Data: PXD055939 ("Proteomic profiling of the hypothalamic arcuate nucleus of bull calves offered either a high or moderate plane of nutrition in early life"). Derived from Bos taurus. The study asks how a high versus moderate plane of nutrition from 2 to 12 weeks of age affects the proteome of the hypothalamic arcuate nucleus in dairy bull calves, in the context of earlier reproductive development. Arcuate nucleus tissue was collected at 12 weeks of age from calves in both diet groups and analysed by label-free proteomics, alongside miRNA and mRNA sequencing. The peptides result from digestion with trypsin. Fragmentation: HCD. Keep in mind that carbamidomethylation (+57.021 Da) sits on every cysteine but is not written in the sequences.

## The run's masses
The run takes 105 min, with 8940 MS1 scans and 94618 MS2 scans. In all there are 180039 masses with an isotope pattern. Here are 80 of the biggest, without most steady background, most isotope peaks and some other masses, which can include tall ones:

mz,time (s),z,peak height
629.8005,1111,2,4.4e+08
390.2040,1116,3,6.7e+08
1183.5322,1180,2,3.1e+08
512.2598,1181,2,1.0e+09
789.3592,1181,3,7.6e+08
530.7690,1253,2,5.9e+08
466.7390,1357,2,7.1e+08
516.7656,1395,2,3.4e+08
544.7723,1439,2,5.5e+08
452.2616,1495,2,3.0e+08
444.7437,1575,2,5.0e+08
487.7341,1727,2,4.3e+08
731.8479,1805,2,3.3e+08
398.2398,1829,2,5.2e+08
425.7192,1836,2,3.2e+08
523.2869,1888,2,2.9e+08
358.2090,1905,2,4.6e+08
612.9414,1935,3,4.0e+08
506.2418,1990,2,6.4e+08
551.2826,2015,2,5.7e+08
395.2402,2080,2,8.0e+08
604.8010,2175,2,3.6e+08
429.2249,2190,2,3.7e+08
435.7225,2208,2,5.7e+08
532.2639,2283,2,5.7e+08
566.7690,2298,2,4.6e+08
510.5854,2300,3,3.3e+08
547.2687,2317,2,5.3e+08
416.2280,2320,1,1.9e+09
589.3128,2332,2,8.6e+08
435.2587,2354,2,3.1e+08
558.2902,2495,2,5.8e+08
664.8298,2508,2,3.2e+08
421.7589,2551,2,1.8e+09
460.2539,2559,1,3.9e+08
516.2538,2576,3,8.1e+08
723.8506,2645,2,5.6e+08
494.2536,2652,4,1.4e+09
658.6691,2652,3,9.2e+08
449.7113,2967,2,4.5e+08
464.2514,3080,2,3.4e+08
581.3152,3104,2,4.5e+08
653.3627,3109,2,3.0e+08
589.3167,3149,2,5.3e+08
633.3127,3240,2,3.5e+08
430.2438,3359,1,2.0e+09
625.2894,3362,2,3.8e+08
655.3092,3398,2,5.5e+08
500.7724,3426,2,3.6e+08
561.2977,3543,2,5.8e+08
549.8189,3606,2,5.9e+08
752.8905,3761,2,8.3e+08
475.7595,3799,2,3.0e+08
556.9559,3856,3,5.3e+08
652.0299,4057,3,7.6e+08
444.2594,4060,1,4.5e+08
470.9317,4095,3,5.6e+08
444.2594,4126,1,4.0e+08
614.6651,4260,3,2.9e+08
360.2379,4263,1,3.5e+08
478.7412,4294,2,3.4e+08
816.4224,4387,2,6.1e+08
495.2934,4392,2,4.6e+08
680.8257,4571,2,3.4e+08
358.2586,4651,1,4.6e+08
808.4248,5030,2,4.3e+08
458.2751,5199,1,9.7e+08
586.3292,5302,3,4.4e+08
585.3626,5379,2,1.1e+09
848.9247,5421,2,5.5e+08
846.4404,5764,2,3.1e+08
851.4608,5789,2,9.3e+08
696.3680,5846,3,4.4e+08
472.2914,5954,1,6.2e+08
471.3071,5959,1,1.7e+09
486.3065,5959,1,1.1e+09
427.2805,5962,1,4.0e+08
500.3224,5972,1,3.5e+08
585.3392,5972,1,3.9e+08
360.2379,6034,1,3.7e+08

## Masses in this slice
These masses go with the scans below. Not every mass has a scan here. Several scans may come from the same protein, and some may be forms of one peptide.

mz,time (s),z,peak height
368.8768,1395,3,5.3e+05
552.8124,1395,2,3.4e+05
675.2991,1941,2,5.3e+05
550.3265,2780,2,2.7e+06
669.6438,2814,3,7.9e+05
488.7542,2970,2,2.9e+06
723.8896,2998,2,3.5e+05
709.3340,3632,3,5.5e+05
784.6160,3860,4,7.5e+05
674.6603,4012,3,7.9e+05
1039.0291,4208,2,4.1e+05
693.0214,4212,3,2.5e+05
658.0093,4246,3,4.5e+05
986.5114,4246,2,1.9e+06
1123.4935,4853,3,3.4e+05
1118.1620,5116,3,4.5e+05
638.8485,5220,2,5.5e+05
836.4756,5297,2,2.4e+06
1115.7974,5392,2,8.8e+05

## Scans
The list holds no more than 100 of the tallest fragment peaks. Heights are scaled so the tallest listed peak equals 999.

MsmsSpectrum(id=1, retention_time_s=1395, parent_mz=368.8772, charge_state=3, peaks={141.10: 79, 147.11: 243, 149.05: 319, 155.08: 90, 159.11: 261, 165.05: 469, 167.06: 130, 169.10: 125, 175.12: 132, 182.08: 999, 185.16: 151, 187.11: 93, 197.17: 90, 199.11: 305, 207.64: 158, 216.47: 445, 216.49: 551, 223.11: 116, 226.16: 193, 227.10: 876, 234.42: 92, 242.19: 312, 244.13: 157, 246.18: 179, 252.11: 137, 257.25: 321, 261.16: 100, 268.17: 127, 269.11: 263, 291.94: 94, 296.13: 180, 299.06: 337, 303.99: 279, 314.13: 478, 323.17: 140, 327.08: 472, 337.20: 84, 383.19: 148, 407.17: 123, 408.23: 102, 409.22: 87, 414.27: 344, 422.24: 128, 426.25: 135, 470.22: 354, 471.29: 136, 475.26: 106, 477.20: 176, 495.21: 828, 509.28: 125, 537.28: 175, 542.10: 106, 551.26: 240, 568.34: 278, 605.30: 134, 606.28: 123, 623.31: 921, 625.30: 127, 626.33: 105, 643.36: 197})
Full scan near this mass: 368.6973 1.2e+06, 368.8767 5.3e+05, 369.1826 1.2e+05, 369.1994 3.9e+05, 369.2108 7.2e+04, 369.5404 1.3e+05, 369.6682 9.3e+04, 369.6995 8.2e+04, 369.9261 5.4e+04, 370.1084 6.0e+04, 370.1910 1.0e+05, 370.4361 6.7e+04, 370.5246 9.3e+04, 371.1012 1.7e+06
Possible peptides:
1. GTHLQPGPAVK	very likely, 90%
From: Inter-alpha-trypsin inhibitor heavy chain H5 (ITIH5, A2VE29)
What each peak is:
y1 147.11
y3(2+) 159.11
y4(2+) 207.64
y2 246.18
b3 296.13
b4 409.22
y4 414.27
y5 471.29
b5 537.28
y6 568.34

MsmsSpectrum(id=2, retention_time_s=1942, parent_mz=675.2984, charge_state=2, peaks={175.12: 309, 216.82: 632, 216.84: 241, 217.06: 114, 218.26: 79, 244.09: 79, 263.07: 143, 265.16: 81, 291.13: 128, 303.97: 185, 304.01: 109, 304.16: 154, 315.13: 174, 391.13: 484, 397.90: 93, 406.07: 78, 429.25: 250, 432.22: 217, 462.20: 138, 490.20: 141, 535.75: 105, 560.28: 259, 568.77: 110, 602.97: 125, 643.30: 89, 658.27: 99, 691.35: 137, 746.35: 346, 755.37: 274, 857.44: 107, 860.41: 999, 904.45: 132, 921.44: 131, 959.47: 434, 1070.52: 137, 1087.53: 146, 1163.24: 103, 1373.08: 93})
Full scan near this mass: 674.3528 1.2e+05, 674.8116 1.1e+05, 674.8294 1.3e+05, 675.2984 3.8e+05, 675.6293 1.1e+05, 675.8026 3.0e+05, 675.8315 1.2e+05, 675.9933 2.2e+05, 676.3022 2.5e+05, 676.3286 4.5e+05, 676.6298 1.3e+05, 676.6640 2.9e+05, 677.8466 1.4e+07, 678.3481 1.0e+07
Possible peptides:
1. M[Oxidation]DQVNWQQER	near certain, 99%
From: HBS1-like protein (HBS1L, Q2KHZ2)
What each peak is:
y1 175.12
internal-DQ 244.09
b2 263.07
y2 304.16
b3 391.13
y3 432.22
a4 462.20
b4 490.20
y8-NH3(2+) 535.75
y4 560.28
precursor-CH4SO(2+) 643.30
y5 746.35
y6 860.41
y7 959.47
y8 1087.53

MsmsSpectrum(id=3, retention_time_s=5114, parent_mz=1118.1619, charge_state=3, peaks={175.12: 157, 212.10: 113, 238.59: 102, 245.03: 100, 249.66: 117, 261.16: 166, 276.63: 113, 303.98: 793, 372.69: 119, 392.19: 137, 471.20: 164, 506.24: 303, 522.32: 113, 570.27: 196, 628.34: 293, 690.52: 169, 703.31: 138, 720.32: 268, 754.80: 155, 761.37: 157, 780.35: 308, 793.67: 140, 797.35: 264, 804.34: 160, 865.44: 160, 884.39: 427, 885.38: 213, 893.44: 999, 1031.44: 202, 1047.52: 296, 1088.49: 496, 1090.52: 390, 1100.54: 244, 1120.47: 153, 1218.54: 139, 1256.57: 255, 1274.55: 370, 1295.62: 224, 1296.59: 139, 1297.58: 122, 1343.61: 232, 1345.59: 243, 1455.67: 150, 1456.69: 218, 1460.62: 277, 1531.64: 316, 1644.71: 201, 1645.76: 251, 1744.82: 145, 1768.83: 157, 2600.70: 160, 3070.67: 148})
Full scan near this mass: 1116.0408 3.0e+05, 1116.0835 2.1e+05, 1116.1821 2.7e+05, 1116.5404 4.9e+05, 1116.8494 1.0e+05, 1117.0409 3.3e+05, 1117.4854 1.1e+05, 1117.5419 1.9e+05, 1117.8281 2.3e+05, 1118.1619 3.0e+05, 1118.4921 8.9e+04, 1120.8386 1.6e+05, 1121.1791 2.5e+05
Possible peptides:
1. SEFDQIDTSNPNCVVIADAGEGFSYQNMNK via the M+2 peak	very likely, 90%
From: Phospholysine phosphohistidine inorganic pyrophosphate phosphatase (LHPP, Q0VD18)
What each peak is:
y2 261.16
y3 392.19
internal-PNCV 471.20
y4 506.24
internal-PNCVV 570.27
b6-NH3 703.31
b6 720.32
y6-NH3 780.35
y6 797.35
y7 884.39
y8 1031.44
y9 1088.49
y11 1274.55
y12 1345.59
y13 1460.62
y14 1531.64
y15 1644.71

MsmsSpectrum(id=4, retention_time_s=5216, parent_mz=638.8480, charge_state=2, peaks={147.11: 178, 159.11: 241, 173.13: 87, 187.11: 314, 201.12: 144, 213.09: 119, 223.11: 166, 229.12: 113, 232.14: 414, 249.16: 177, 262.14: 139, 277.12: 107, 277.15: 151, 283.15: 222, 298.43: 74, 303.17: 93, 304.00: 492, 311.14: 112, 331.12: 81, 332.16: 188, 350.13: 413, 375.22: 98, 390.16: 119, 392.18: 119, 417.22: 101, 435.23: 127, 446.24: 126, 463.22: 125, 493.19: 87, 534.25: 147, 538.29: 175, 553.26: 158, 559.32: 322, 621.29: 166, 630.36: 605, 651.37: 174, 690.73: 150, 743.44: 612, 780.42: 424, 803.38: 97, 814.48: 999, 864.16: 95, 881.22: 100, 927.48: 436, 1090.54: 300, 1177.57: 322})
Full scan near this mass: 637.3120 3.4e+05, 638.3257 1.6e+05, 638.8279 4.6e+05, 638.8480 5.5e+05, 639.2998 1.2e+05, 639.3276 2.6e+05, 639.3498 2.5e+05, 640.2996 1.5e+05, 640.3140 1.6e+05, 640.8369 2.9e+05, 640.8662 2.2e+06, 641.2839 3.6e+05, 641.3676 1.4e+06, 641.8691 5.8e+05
Possible peptides:
1. ADYIALAIVDGR	near certain, 99%
From: Agrin (AGRN, A0A3Q1LTY7)
What each peak is:
y2 232.14
b3 350.13
internal-DYI 392.18
a4 435.23
y4 446.24
b4 463.22
b5 534.25
y5 559.32
y6 630.36
y7 743.44
y8 814.48
Probably co-isolated: VSYFEIYLDK (2+, m/z 638.83): y1 147.11, b2 187.11, y2 262.14, y3 375.22, y4 538.29, y5 651.37, y6 780.42, y7 927.48, y8 1090.54, y9 1177.57

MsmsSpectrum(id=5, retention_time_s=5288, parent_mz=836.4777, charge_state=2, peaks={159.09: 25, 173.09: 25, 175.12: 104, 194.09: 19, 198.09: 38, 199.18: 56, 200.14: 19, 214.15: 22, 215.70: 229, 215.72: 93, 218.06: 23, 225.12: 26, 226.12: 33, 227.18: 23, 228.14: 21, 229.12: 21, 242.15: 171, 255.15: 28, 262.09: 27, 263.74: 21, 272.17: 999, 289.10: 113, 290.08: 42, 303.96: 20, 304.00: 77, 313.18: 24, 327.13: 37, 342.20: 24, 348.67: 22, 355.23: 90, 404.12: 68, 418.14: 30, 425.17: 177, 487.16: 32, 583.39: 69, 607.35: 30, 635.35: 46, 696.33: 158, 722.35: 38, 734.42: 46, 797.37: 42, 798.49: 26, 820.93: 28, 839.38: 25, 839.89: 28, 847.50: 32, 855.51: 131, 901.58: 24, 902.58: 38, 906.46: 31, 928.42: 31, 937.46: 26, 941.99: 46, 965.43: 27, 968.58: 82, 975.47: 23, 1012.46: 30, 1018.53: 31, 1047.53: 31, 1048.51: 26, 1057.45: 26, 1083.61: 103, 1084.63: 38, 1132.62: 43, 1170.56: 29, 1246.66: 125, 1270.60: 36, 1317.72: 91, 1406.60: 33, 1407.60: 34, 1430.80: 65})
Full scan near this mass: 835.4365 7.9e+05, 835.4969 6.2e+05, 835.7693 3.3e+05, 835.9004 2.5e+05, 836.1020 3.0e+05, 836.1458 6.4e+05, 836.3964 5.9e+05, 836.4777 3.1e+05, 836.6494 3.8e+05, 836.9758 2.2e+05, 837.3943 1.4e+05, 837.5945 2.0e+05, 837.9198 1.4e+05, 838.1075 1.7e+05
Possible peptides:
1. LQLAYDLGSQPVVLR	near certain, 99%
From: Agrin (AGRN, A0A3Q1LTY7)
What each peak is:
y1 175.12
a2 214.15
b2-NH3 225.12
b2 242.15
b3 355.23
y5 583.39
y7 798.49
y8 855.51
y9 968.58
y10 1083.61
y11 1246.66
y12 1317.72
y13 1430.80

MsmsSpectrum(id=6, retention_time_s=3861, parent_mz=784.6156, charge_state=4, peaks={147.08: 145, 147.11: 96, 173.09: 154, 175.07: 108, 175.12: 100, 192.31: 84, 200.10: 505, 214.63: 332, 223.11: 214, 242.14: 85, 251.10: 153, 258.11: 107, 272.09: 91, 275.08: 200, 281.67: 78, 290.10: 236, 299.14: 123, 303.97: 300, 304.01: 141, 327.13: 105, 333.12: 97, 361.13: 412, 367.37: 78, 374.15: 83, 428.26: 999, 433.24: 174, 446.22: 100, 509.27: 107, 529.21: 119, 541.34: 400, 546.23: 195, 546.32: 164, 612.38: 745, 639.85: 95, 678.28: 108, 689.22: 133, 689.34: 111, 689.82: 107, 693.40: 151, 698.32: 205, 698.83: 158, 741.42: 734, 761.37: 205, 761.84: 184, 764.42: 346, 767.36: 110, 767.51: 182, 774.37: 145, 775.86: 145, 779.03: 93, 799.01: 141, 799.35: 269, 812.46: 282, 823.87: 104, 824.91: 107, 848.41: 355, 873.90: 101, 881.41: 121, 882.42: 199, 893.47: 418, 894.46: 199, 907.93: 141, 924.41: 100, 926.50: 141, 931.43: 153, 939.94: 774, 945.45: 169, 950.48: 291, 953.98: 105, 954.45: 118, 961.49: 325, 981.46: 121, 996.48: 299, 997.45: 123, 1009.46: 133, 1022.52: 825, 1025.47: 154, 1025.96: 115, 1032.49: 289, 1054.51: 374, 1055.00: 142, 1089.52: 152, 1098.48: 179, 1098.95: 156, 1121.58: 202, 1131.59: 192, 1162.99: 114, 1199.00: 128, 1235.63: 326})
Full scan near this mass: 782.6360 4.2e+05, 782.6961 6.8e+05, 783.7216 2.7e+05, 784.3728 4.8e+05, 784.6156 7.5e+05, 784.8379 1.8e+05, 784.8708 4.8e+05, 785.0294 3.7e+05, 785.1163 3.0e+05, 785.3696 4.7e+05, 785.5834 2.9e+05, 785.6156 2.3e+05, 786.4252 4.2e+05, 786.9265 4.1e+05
Possible peptides:
1. AQLESLTEHCHQLVDQCCNAEALPVGR	very likely, 90%
From: Sulfotransferase (SULT4A1, Q17QV7)
What each peak is:
y1 175.12
b2 200.10
y4(2+) 214.63
y4 428.26
y5 541.34
y6 612.38
y7 741.42
b13(2+) 774.37
b20(3+) 799.01
b20(3+) 13C 799.35
y8 812.46
b15(2+) 881.41
y9 926.50
b16(2+) 945.45
b17(2+) 1025.47
Probably co-isolated: TACNVEEAFINTAK (2+, m/z 784.38): y1 147.11, b2 173.09, b3 333.12, y4 433.24, b5 546.23, y5 546.32, y8 893.47, y9 1022.52, y10 1121.58, y11 1235.63

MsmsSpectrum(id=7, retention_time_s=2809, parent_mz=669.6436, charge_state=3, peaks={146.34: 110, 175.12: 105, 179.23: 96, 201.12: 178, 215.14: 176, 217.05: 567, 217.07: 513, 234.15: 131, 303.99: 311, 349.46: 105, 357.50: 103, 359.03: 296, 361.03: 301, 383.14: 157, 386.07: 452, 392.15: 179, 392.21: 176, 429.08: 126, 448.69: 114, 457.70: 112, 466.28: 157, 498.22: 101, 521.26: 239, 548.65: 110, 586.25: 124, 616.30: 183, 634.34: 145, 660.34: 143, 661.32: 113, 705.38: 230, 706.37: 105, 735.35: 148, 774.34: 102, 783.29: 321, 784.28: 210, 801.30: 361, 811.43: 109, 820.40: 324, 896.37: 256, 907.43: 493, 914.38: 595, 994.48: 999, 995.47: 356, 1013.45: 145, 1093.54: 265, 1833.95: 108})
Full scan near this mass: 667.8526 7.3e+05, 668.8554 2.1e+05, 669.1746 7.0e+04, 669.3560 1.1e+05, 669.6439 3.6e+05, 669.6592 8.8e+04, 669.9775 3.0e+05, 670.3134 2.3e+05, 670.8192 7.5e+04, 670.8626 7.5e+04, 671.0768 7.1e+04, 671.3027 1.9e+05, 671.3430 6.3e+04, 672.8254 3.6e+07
Possible peptides:
1. GHSSEDTSLVSSDALESASK	near certain, 99%
From: HBS1-like protein (HBS1L, Q2KHZ2)
What each peak is:
internal-SL 201.12
y2 234.15
b8-H2O(2+) 392.15
y4 392.21
b9-H2O(2+) 448.69
b9(2+) 457.70
b10-H2O(2+) 498.22
y5 521.26
y6 634.34
y7 705.38
b8-H2O 783.29
b8 801.30
y8 820.40
b9-H2O 896.37
y9 907.43
b9 914.38
y10 994.48
b10 1013.45
y11 1093.54

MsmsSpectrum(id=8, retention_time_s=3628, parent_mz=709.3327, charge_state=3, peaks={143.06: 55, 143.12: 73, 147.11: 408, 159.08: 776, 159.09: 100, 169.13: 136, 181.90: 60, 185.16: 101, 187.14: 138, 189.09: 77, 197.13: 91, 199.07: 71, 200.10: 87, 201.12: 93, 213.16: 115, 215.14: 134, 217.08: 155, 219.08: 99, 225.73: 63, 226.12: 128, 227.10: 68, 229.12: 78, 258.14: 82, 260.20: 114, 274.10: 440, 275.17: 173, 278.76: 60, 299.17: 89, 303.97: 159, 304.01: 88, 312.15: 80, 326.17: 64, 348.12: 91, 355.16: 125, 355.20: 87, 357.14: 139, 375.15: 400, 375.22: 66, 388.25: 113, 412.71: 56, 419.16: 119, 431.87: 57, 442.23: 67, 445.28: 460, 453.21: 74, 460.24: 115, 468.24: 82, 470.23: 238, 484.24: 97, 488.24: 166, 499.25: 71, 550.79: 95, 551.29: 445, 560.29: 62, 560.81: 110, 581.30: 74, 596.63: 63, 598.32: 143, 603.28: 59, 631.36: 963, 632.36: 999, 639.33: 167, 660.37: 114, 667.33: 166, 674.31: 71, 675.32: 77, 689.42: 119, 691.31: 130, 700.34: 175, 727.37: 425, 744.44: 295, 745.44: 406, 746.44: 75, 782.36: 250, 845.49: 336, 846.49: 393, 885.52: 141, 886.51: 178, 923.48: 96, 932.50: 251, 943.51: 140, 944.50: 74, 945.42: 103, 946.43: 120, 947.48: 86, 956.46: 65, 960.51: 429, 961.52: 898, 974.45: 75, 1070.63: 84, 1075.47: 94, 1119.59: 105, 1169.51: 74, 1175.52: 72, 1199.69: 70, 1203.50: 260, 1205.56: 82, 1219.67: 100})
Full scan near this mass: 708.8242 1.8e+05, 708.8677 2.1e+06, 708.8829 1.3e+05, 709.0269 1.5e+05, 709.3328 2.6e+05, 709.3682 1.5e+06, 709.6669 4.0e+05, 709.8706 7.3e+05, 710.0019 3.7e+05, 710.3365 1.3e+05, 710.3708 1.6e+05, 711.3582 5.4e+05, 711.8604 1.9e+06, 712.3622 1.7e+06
Possible peptides:
1. DKPSAVEPVEEYDYEDLK	near certain, 99%
From: HBS1-like protein (HBS1L, Q2KHZ2)
What each peak is:
y1 147.11
b2-H2O 226.12
b2-NH3 227.10
y2 260.20
y3 375.22
b8(2+) 412.71
b5 499.25
b6-NH3 581.30
b6 598.32
y5 667.33
y11-H2O(2+) 691.31
b7 727.37
y6 782.36
b9 923.48
y7 945.42
y9 1203.50
Probably co-isolated: M[Oxidation]AEAIAQGLIQAGK (2+, m/z 708.88): b2 219.08, y3 275.17, b3 348.12, b4 419.16, b6 603.28

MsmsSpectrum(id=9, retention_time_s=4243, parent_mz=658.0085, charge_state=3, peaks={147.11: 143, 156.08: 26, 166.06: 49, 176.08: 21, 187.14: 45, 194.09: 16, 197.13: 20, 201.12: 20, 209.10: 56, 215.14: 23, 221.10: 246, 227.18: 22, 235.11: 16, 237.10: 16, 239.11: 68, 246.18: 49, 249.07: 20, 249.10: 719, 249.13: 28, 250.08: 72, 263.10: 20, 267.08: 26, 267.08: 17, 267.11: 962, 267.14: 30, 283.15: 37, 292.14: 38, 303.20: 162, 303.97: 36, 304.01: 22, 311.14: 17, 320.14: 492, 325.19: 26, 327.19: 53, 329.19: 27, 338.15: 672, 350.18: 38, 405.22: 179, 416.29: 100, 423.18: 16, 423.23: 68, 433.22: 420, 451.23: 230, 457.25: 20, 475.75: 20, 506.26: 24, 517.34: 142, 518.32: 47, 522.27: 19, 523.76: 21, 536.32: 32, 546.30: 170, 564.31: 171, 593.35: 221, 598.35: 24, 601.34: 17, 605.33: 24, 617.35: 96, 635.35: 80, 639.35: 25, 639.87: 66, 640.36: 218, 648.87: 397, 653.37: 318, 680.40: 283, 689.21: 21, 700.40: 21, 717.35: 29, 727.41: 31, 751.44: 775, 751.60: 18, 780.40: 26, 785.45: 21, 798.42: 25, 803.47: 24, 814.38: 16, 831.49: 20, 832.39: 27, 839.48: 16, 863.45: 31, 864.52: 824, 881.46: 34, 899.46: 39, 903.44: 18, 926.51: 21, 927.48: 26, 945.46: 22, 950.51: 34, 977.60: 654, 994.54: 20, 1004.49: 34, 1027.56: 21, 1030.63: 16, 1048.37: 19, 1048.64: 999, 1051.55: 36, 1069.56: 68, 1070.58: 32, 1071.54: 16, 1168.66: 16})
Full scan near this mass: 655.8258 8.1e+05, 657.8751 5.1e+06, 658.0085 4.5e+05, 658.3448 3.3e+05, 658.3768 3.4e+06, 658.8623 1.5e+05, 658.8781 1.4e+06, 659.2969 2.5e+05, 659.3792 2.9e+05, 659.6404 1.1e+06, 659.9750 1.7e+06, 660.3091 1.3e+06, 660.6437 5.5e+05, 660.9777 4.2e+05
Possible peptides:
1. FDTGSGPAVLTSSVPVQPGR	very likely, 90%
From: Agrin (AGRN, A0A3Q1LTY7)
What each peak is:
a2 235.11
b2 263.10
y6(2+) 327.19
y3 329.19
y4 457.25
y6 653.37
b9-H2O 814.38
b9 832.39
y8 839.48
y9 926.51
b10 945.46
y10 1027.56
Probably co-isolated: EHALLAYTLGVK (2+, m/z 657.87): y1 147.11, y2 246.18, b2 267.11, y3 303.20, b3 338.15, y4 416.29, b4 451.23, y5 517.34, b5 564.31, b6 635.35, y6 680.40, y7 751.44, b7 798.42, y8 864.52, b8 899.46, y9 977.60, y10 1048.64

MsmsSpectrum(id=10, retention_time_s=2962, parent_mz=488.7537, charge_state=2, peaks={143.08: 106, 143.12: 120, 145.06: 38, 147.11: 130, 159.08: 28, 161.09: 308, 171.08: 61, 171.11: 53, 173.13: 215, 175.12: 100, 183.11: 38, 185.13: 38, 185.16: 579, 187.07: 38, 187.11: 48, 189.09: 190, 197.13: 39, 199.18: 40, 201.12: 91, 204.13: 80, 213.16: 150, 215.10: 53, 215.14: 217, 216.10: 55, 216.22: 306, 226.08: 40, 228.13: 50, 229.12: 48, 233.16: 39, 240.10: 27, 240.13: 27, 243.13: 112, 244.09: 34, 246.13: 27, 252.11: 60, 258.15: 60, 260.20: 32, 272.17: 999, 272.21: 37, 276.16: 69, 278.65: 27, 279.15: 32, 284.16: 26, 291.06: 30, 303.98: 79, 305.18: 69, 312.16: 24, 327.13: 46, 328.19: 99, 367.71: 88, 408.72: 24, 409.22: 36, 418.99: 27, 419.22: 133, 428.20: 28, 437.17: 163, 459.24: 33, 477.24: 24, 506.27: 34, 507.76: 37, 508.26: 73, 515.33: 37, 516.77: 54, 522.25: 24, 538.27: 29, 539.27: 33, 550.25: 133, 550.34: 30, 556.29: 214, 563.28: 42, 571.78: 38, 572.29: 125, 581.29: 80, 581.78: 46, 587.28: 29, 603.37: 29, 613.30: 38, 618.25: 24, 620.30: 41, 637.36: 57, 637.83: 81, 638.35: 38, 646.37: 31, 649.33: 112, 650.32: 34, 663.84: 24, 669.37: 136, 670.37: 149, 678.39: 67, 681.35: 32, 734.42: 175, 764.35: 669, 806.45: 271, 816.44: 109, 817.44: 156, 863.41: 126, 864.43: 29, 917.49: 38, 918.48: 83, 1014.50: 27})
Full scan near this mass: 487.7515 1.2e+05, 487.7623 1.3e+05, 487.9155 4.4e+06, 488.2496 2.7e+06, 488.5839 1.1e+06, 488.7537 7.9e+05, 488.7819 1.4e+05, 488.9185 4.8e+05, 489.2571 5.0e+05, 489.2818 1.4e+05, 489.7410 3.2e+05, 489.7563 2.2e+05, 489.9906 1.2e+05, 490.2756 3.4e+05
Possible peptides:
1. IVDELMEK	near certain, 98%
From: a variant or close relative of Structural maintenance of chromosomes protein 1A (SMC1A, O97593)
What each peak is:
y1 147.11
a2 185.16
b2 213.16
y2-H2O 258.15
y2 276.16
b3 328.19
y5 649.33
y6 764.35
y7 863.41
Probably co-isolated: TSLENTFIHNTGK (3+, m/z 487.92): b2 189.09, y2 204.13, y3 305.18, y4 419.22, y5 556.29, y6 669.37, y8 917.49

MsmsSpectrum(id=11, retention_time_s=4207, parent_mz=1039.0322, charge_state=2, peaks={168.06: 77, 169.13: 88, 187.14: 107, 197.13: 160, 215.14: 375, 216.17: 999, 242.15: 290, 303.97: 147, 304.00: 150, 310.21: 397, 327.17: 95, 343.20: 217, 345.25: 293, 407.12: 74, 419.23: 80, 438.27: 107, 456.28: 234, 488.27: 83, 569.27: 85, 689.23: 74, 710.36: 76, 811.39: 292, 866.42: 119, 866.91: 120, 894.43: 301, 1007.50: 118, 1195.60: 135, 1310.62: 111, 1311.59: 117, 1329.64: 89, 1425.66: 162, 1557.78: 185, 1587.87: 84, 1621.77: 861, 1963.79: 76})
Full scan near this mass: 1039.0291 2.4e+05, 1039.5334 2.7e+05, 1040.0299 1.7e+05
Possible peptides:
1. LTLQPVDN[Deamidated]STISLQM[Oxidation]GTNK	very likely, 90%
From: Calponin-3 (CNN3, Q32L92)
What each peak is:
a2 187.14
b2-H2O 197.13
b2 215.14
internal-LQ 242.15
b3-H2O 310.21
internal-TLQ 343.20
y4 419.23
b4-H2O 438.27
b4 456.28
y15(2+) 811.39
y16-H2O(2+) 866.42
y16-NH3(2+) 866.91
y8 894.43
y11 1195.60
y12 1310.62
y13 1425.66
y15-CH4SO 1557.78
y15 1621.77

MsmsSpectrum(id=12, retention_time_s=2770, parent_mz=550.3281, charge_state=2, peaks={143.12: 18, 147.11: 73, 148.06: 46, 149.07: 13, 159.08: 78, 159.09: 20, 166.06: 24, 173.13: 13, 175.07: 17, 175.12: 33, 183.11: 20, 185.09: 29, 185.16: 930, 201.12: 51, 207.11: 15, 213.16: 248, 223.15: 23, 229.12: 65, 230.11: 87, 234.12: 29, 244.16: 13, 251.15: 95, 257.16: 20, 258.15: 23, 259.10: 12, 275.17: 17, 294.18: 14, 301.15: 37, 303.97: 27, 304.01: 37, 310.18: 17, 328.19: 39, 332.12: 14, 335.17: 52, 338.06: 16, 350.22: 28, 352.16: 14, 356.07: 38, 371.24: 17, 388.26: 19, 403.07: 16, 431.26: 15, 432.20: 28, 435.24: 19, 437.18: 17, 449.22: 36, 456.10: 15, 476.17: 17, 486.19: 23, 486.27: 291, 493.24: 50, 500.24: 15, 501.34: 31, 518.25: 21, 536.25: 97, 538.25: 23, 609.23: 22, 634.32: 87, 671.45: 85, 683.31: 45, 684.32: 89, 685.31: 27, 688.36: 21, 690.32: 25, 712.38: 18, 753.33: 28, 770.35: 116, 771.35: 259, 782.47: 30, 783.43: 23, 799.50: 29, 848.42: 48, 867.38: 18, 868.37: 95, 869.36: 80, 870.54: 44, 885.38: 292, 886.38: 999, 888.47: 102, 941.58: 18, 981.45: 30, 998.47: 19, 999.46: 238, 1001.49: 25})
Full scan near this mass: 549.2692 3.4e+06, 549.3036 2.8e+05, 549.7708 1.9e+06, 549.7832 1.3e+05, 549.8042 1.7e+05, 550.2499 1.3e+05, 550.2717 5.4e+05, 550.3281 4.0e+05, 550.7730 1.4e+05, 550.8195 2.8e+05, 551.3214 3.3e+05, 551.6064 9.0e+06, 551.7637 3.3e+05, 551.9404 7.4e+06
Possible peptides:
1. TGAAQGILLQK	very likely, 90%
From: Agrin (AGRN, A0A3Q1LTY7)
What each peak is:
y1 147.11
b2 159.08
b3 230.11
y2-H2O 257.16
y2-NH3 258.15
y2 275.17
b4 301.15
y3 388.26
y4 501.34
y6 671.45
y7-NH3 782.47
y7 799.50
y8 870.54
y9 941.58
Probably co-isolated: VLDSFSNGMK (2+, m/z 549.27): b2 213.16, b3 328.19, y3 335.17, y4 449.22, y5 536.25, y6 683.31, y7 770.35, y8 885.38

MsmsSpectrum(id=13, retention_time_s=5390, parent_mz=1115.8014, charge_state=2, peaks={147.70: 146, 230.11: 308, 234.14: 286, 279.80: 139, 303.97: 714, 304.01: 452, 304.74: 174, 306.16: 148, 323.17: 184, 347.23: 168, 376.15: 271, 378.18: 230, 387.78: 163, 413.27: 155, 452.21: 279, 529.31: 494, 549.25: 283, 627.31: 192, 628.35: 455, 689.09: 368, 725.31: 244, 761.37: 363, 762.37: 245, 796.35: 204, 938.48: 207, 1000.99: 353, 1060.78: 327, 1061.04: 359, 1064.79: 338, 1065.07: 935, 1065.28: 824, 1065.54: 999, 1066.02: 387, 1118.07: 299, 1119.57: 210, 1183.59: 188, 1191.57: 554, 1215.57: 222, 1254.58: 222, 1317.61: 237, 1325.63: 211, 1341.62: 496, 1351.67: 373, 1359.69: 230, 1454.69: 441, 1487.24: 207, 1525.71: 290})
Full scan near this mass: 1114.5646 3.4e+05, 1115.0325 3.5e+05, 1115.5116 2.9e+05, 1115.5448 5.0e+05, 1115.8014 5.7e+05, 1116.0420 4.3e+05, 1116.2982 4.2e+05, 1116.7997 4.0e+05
Possible peptides: unknown

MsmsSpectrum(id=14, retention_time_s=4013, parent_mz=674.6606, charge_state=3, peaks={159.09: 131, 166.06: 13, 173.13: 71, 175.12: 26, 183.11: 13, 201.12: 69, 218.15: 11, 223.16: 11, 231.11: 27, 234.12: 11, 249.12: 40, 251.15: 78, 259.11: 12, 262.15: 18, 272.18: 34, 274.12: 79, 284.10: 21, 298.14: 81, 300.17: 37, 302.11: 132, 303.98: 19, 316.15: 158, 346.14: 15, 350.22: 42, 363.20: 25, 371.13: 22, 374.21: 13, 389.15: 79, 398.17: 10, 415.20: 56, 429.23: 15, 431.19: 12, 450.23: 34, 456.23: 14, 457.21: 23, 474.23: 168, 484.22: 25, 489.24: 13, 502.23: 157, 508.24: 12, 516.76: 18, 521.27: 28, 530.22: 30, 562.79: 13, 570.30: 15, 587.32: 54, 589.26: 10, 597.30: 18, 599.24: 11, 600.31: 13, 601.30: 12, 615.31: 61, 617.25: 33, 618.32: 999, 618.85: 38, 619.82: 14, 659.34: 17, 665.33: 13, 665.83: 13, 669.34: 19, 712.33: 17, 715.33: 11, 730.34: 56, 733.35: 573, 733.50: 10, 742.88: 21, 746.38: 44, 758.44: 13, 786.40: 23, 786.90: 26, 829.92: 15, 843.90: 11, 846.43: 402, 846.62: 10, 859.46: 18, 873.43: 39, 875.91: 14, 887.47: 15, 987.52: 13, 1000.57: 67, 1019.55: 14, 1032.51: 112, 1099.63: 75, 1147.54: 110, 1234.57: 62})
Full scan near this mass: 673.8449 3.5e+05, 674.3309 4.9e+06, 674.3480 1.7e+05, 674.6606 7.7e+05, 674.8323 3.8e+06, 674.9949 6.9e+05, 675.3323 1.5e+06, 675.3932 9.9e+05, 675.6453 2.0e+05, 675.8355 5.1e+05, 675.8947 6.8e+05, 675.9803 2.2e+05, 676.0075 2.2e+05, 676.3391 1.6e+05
Possible peptides:
1. EFSSSFVNHQLSGIDQAR	very likely, 90%
From: HBS1-like protein (HBS1L, Q2KHZ2)
What each peak is:
y1 175.12
a2 249.12
b2-H2O 259.11
b3-H2O 346.14
y3 374.21
y4 489.24
y10(2+) 562.79
y11(2+) 619.82
y6 659.34
y12(2+) 669.34
y13(2+) 742.88
y7 746.38
y14(2+) 786.40
y14(2+) 13C 786.90
y15(2+) 829.92
y8 859.46
y16(2+) 873.43
y9 987.52
Probably co-isolated: LHVLEAQDLIAK (2+, m/z 675.39): y2 218.15, b2 251.15, b3 350.22, y7 758.44, y9 1000.57, b9 1019.55, y10 1099.63

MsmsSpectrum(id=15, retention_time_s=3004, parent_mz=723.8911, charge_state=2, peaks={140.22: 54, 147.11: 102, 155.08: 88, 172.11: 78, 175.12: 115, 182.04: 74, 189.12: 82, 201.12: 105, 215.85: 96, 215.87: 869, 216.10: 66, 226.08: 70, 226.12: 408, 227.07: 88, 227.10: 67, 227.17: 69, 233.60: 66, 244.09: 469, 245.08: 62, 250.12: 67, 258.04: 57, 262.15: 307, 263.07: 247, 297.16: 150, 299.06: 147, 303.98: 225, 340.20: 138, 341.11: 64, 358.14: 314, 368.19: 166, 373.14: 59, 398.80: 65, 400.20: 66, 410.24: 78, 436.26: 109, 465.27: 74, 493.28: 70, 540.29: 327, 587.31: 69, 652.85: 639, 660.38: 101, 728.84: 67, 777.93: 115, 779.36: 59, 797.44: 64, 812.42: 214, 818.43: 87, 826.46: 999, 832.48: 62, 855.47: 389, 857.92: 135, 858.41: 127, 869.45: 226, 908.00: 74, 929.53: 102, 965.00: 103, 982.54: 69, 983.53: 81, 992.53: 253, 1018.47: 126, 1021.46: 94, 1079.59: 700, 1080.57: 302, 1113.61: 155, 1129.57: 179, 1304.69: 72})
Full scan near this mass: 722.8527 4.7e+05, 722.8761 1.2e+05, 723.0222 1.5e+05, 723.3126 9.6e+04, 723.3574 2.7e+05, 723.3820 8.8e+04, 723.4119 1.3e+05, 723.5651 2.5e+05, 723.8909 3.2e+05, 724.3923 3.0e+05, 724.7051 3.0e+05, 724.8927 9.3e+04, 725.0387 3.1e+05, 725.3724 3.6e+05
Possible peptides:
1. AAPGAPLGPQPLDSR	near certain, 99%
From: Diacylglycerol lipase-beta (DAGLB, F6RA94)
What each peak is:
y1 175.12
internal-APG 226.12
y2 262.15
b4 297.16
a5 340.20
b5 368.19
internal-PQPL 436.26
internal-PLGPQ 493.28
y10(2+) 540.29
y5 587.31
y13(2+) 652.85
y7 812.42
y8 869.45
y9 982.54
y9 13C 983.53
y10 1079.59
y13 1304.69

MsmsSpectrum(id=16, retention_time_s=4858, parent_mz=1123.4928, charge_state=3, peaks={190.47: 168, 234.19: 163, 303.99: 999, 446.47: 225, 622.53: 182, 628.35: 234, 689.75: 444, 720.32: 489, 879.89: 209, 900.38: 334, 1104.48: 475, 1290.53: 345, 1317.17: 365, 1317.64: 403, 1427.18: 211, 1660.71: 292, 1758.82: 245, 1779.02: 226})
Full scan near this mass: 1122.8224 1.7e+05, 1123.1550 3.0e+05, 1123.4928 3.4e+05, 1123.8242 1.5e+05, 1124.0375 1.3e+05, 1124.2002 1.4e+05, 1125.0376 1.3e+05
Possible peptides:
1. SEFDQIDTSNPNCVVIADAGEGFSYQNM[Oxidation]NK via the M+2 peak	toss-up, 60%
From: Phospholysine phosphohistidine inorganic pyrophosphate phosphatase (LHPP, Q0VD18), if the peptide is right
What each peak is:
b6 720.32
y7 900.38
y9 1104.48
y11 1290.53
y15 1660.71

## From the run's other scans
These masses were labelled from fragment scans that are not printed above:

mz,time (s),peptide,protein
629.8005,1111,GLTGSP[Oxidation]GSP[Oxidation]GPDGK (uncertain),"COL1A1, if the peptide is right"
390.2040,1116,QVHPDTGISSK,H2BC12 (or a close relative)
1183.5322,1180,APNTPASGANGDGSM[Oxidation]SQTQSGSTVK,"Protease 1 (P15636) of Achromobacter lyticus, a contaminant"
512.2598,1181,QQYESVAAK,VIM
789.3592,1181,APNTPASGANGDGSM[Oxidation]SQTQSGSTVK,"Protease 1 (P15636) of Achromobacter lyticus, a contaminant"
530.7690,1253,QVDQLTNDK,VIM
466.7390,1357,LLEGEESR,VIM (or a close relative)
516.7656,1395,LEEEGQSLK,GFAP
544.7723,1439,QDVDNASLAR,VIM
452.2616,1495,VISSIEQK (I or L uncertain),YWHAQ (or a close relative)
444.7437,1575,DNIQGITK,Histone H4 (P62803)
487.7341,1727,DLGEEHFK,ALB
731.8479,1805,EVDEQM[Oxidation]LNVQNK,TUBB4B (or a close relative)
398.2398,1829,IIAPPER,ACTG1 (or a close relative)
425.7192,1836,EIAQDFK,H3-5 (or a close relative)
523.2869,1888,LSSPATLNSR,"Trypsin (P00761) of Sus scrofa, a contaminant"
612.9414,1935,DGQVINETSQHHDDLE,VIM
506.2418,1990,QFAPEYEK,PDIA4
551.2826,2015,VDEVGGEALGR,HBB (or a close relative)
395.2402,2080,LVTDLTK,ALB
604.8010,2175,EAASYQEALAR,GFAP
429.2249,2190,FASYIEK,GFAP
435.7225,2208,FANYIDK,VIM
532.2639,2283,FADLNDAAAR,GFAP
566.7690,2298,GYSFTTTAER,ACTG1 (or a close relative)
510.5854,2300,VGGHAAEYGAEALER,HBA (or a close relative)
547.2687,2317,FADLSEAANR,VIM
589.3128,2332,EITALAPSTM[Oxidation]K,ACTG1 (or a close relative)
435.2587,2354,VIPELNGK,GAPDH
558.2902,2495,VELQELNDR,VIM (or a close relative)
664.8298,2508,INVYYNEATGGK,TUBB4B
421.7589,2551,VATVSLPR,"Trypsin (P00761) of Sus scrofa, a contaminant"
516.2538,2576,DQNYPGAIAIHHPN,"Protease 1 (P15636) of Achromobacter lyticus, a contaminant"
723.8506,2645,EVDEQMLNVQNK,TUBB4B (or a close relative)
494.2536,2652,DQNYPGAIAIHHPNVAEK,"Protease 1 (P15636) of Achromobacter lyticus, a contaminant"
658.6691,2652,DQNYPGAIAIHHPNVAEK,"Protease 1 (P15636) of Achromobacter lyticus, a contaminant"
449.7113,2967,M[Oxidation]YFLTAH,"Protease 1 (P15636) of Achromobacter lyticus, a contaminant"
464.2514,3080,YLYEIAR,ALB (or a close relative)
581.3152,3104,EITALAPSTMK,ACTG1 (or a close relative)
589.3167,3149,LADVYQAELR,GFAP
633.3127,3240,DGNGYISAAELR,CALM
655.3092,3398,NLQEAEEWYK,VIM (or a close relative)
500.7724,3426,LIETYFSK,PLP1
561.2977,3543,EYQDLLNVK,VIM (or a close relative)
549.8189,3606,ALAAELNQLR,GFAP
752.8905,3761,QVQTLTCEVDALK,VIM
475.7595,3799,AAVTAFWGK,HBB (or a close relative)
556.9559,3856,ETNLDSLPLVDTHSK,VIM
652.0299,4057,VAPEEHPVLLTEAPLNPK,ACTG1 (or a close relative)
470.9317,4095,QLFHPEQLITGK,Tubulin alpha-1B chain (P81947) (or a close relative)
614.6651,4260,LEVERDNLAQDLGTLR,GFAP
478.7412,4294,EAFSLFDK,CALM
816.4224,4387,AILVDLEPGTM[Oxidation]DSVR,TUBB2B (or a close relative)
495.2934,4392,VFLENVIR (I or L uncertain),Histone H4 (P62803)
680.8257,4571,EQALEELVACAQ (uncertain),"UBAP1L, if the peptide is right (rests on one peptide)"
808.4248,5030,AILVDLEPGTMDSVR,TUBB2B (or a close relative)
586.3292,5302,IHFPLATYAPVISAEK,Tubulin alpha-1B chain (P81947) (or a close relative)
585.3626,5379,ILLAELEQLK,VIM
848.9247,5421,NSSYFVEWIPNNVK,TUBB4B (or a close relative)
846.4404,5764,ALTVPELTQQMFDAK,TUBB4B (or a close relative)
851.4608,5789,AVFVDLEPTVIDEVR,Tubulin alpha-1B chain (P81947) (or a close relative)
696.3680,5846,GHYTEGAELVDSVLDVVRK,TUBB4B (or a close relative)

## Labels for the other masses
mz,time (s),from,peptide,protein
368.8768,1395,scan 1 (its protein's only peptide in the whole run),GTHLQPGPAVK,ITIH5 (rests on one peptide)
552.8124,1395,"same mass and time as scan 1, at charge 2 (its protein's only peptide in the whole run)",GTHLQPGPAVK,ITIH5 (rests on one peptide)
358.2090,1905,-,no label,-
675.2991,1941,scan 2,M[Oxidation]DQVNWQQER,HBS1L
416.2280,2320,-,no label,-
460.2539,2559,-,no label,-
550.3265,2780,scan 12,TGAAQGILLQK,AGRN
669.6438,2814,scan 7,GHSSEDTSLVSSDALESASK,HBS1L
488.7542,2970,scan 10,IVDELMEK,a variant or close relative of SMC1A
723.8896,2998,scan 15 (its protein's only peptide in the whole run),AAPGAPLGPQPLDSR,DAGLB (rests on one peptide)
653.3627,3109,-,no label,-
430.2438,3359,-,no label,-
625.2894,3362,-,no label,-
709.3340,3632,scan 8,DKPSAVEPVEEYDYEDLK,HBS1L
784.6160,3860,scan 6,AQLESLTEHCHQLVDQCCNAEALPVGR,SULT4A1
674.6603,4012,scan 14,EFSSSFVNHQLSGIDQAR,HBS1L
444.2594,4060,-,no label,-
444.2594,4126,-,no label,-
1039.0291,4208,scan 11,LTLQPVDN[Deamidated]STISLQM[Oxidation]GTNK,CNN3
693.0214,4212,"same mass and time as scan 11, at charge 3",LTLQPVDN[Deamidated]STISLQM[Oxidation]GTNK,CNN3
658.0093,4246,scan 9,FDTGSGPAVLTSSVPVQPGR,AGRN
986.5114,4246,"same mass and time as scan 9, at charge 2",FDTGSGPAVLTSSVPVQPGR,AGRN
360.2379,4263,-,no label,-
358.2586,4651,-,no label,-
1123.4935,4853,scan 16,SEFDQIDTSNPNCVVIADAGEGFSYQNM[Oxidation]NK via the M+2 peak (uncertain),"LHPP, if the peptide is right"
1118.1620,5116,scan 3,SEFDQIDTSNPNCVVIADAGEGFSYQNMNK via the M+2 peak,LHPP
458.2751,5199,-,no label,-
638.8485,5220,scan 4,ADYIALAIVDGR,AGRN
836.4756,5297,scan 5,LQLAYDLGSQPVVLR,AGRN
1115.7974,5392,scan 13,no label,-
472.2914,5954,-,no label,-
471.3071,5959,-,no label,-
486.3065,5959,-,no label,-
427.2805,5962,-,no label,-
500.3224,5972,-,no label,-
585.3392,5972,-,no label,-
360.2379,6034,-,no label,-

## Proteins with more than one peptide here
- Scans 2, 7, 8 and 14: 4 peptides of HBS1-like protein (HBS1L, Q2KHZ2). These scans cover residues 46-81, 197-216 and 410-419 of its 686 residues.
- Scans 4, 5, 9 and 12: 4 peptides of Agrin (AGRN, A0A3Q1LTY7). These scans cover residues 375-385, 1457-1476 and 1939-1965 of its 2068 residues.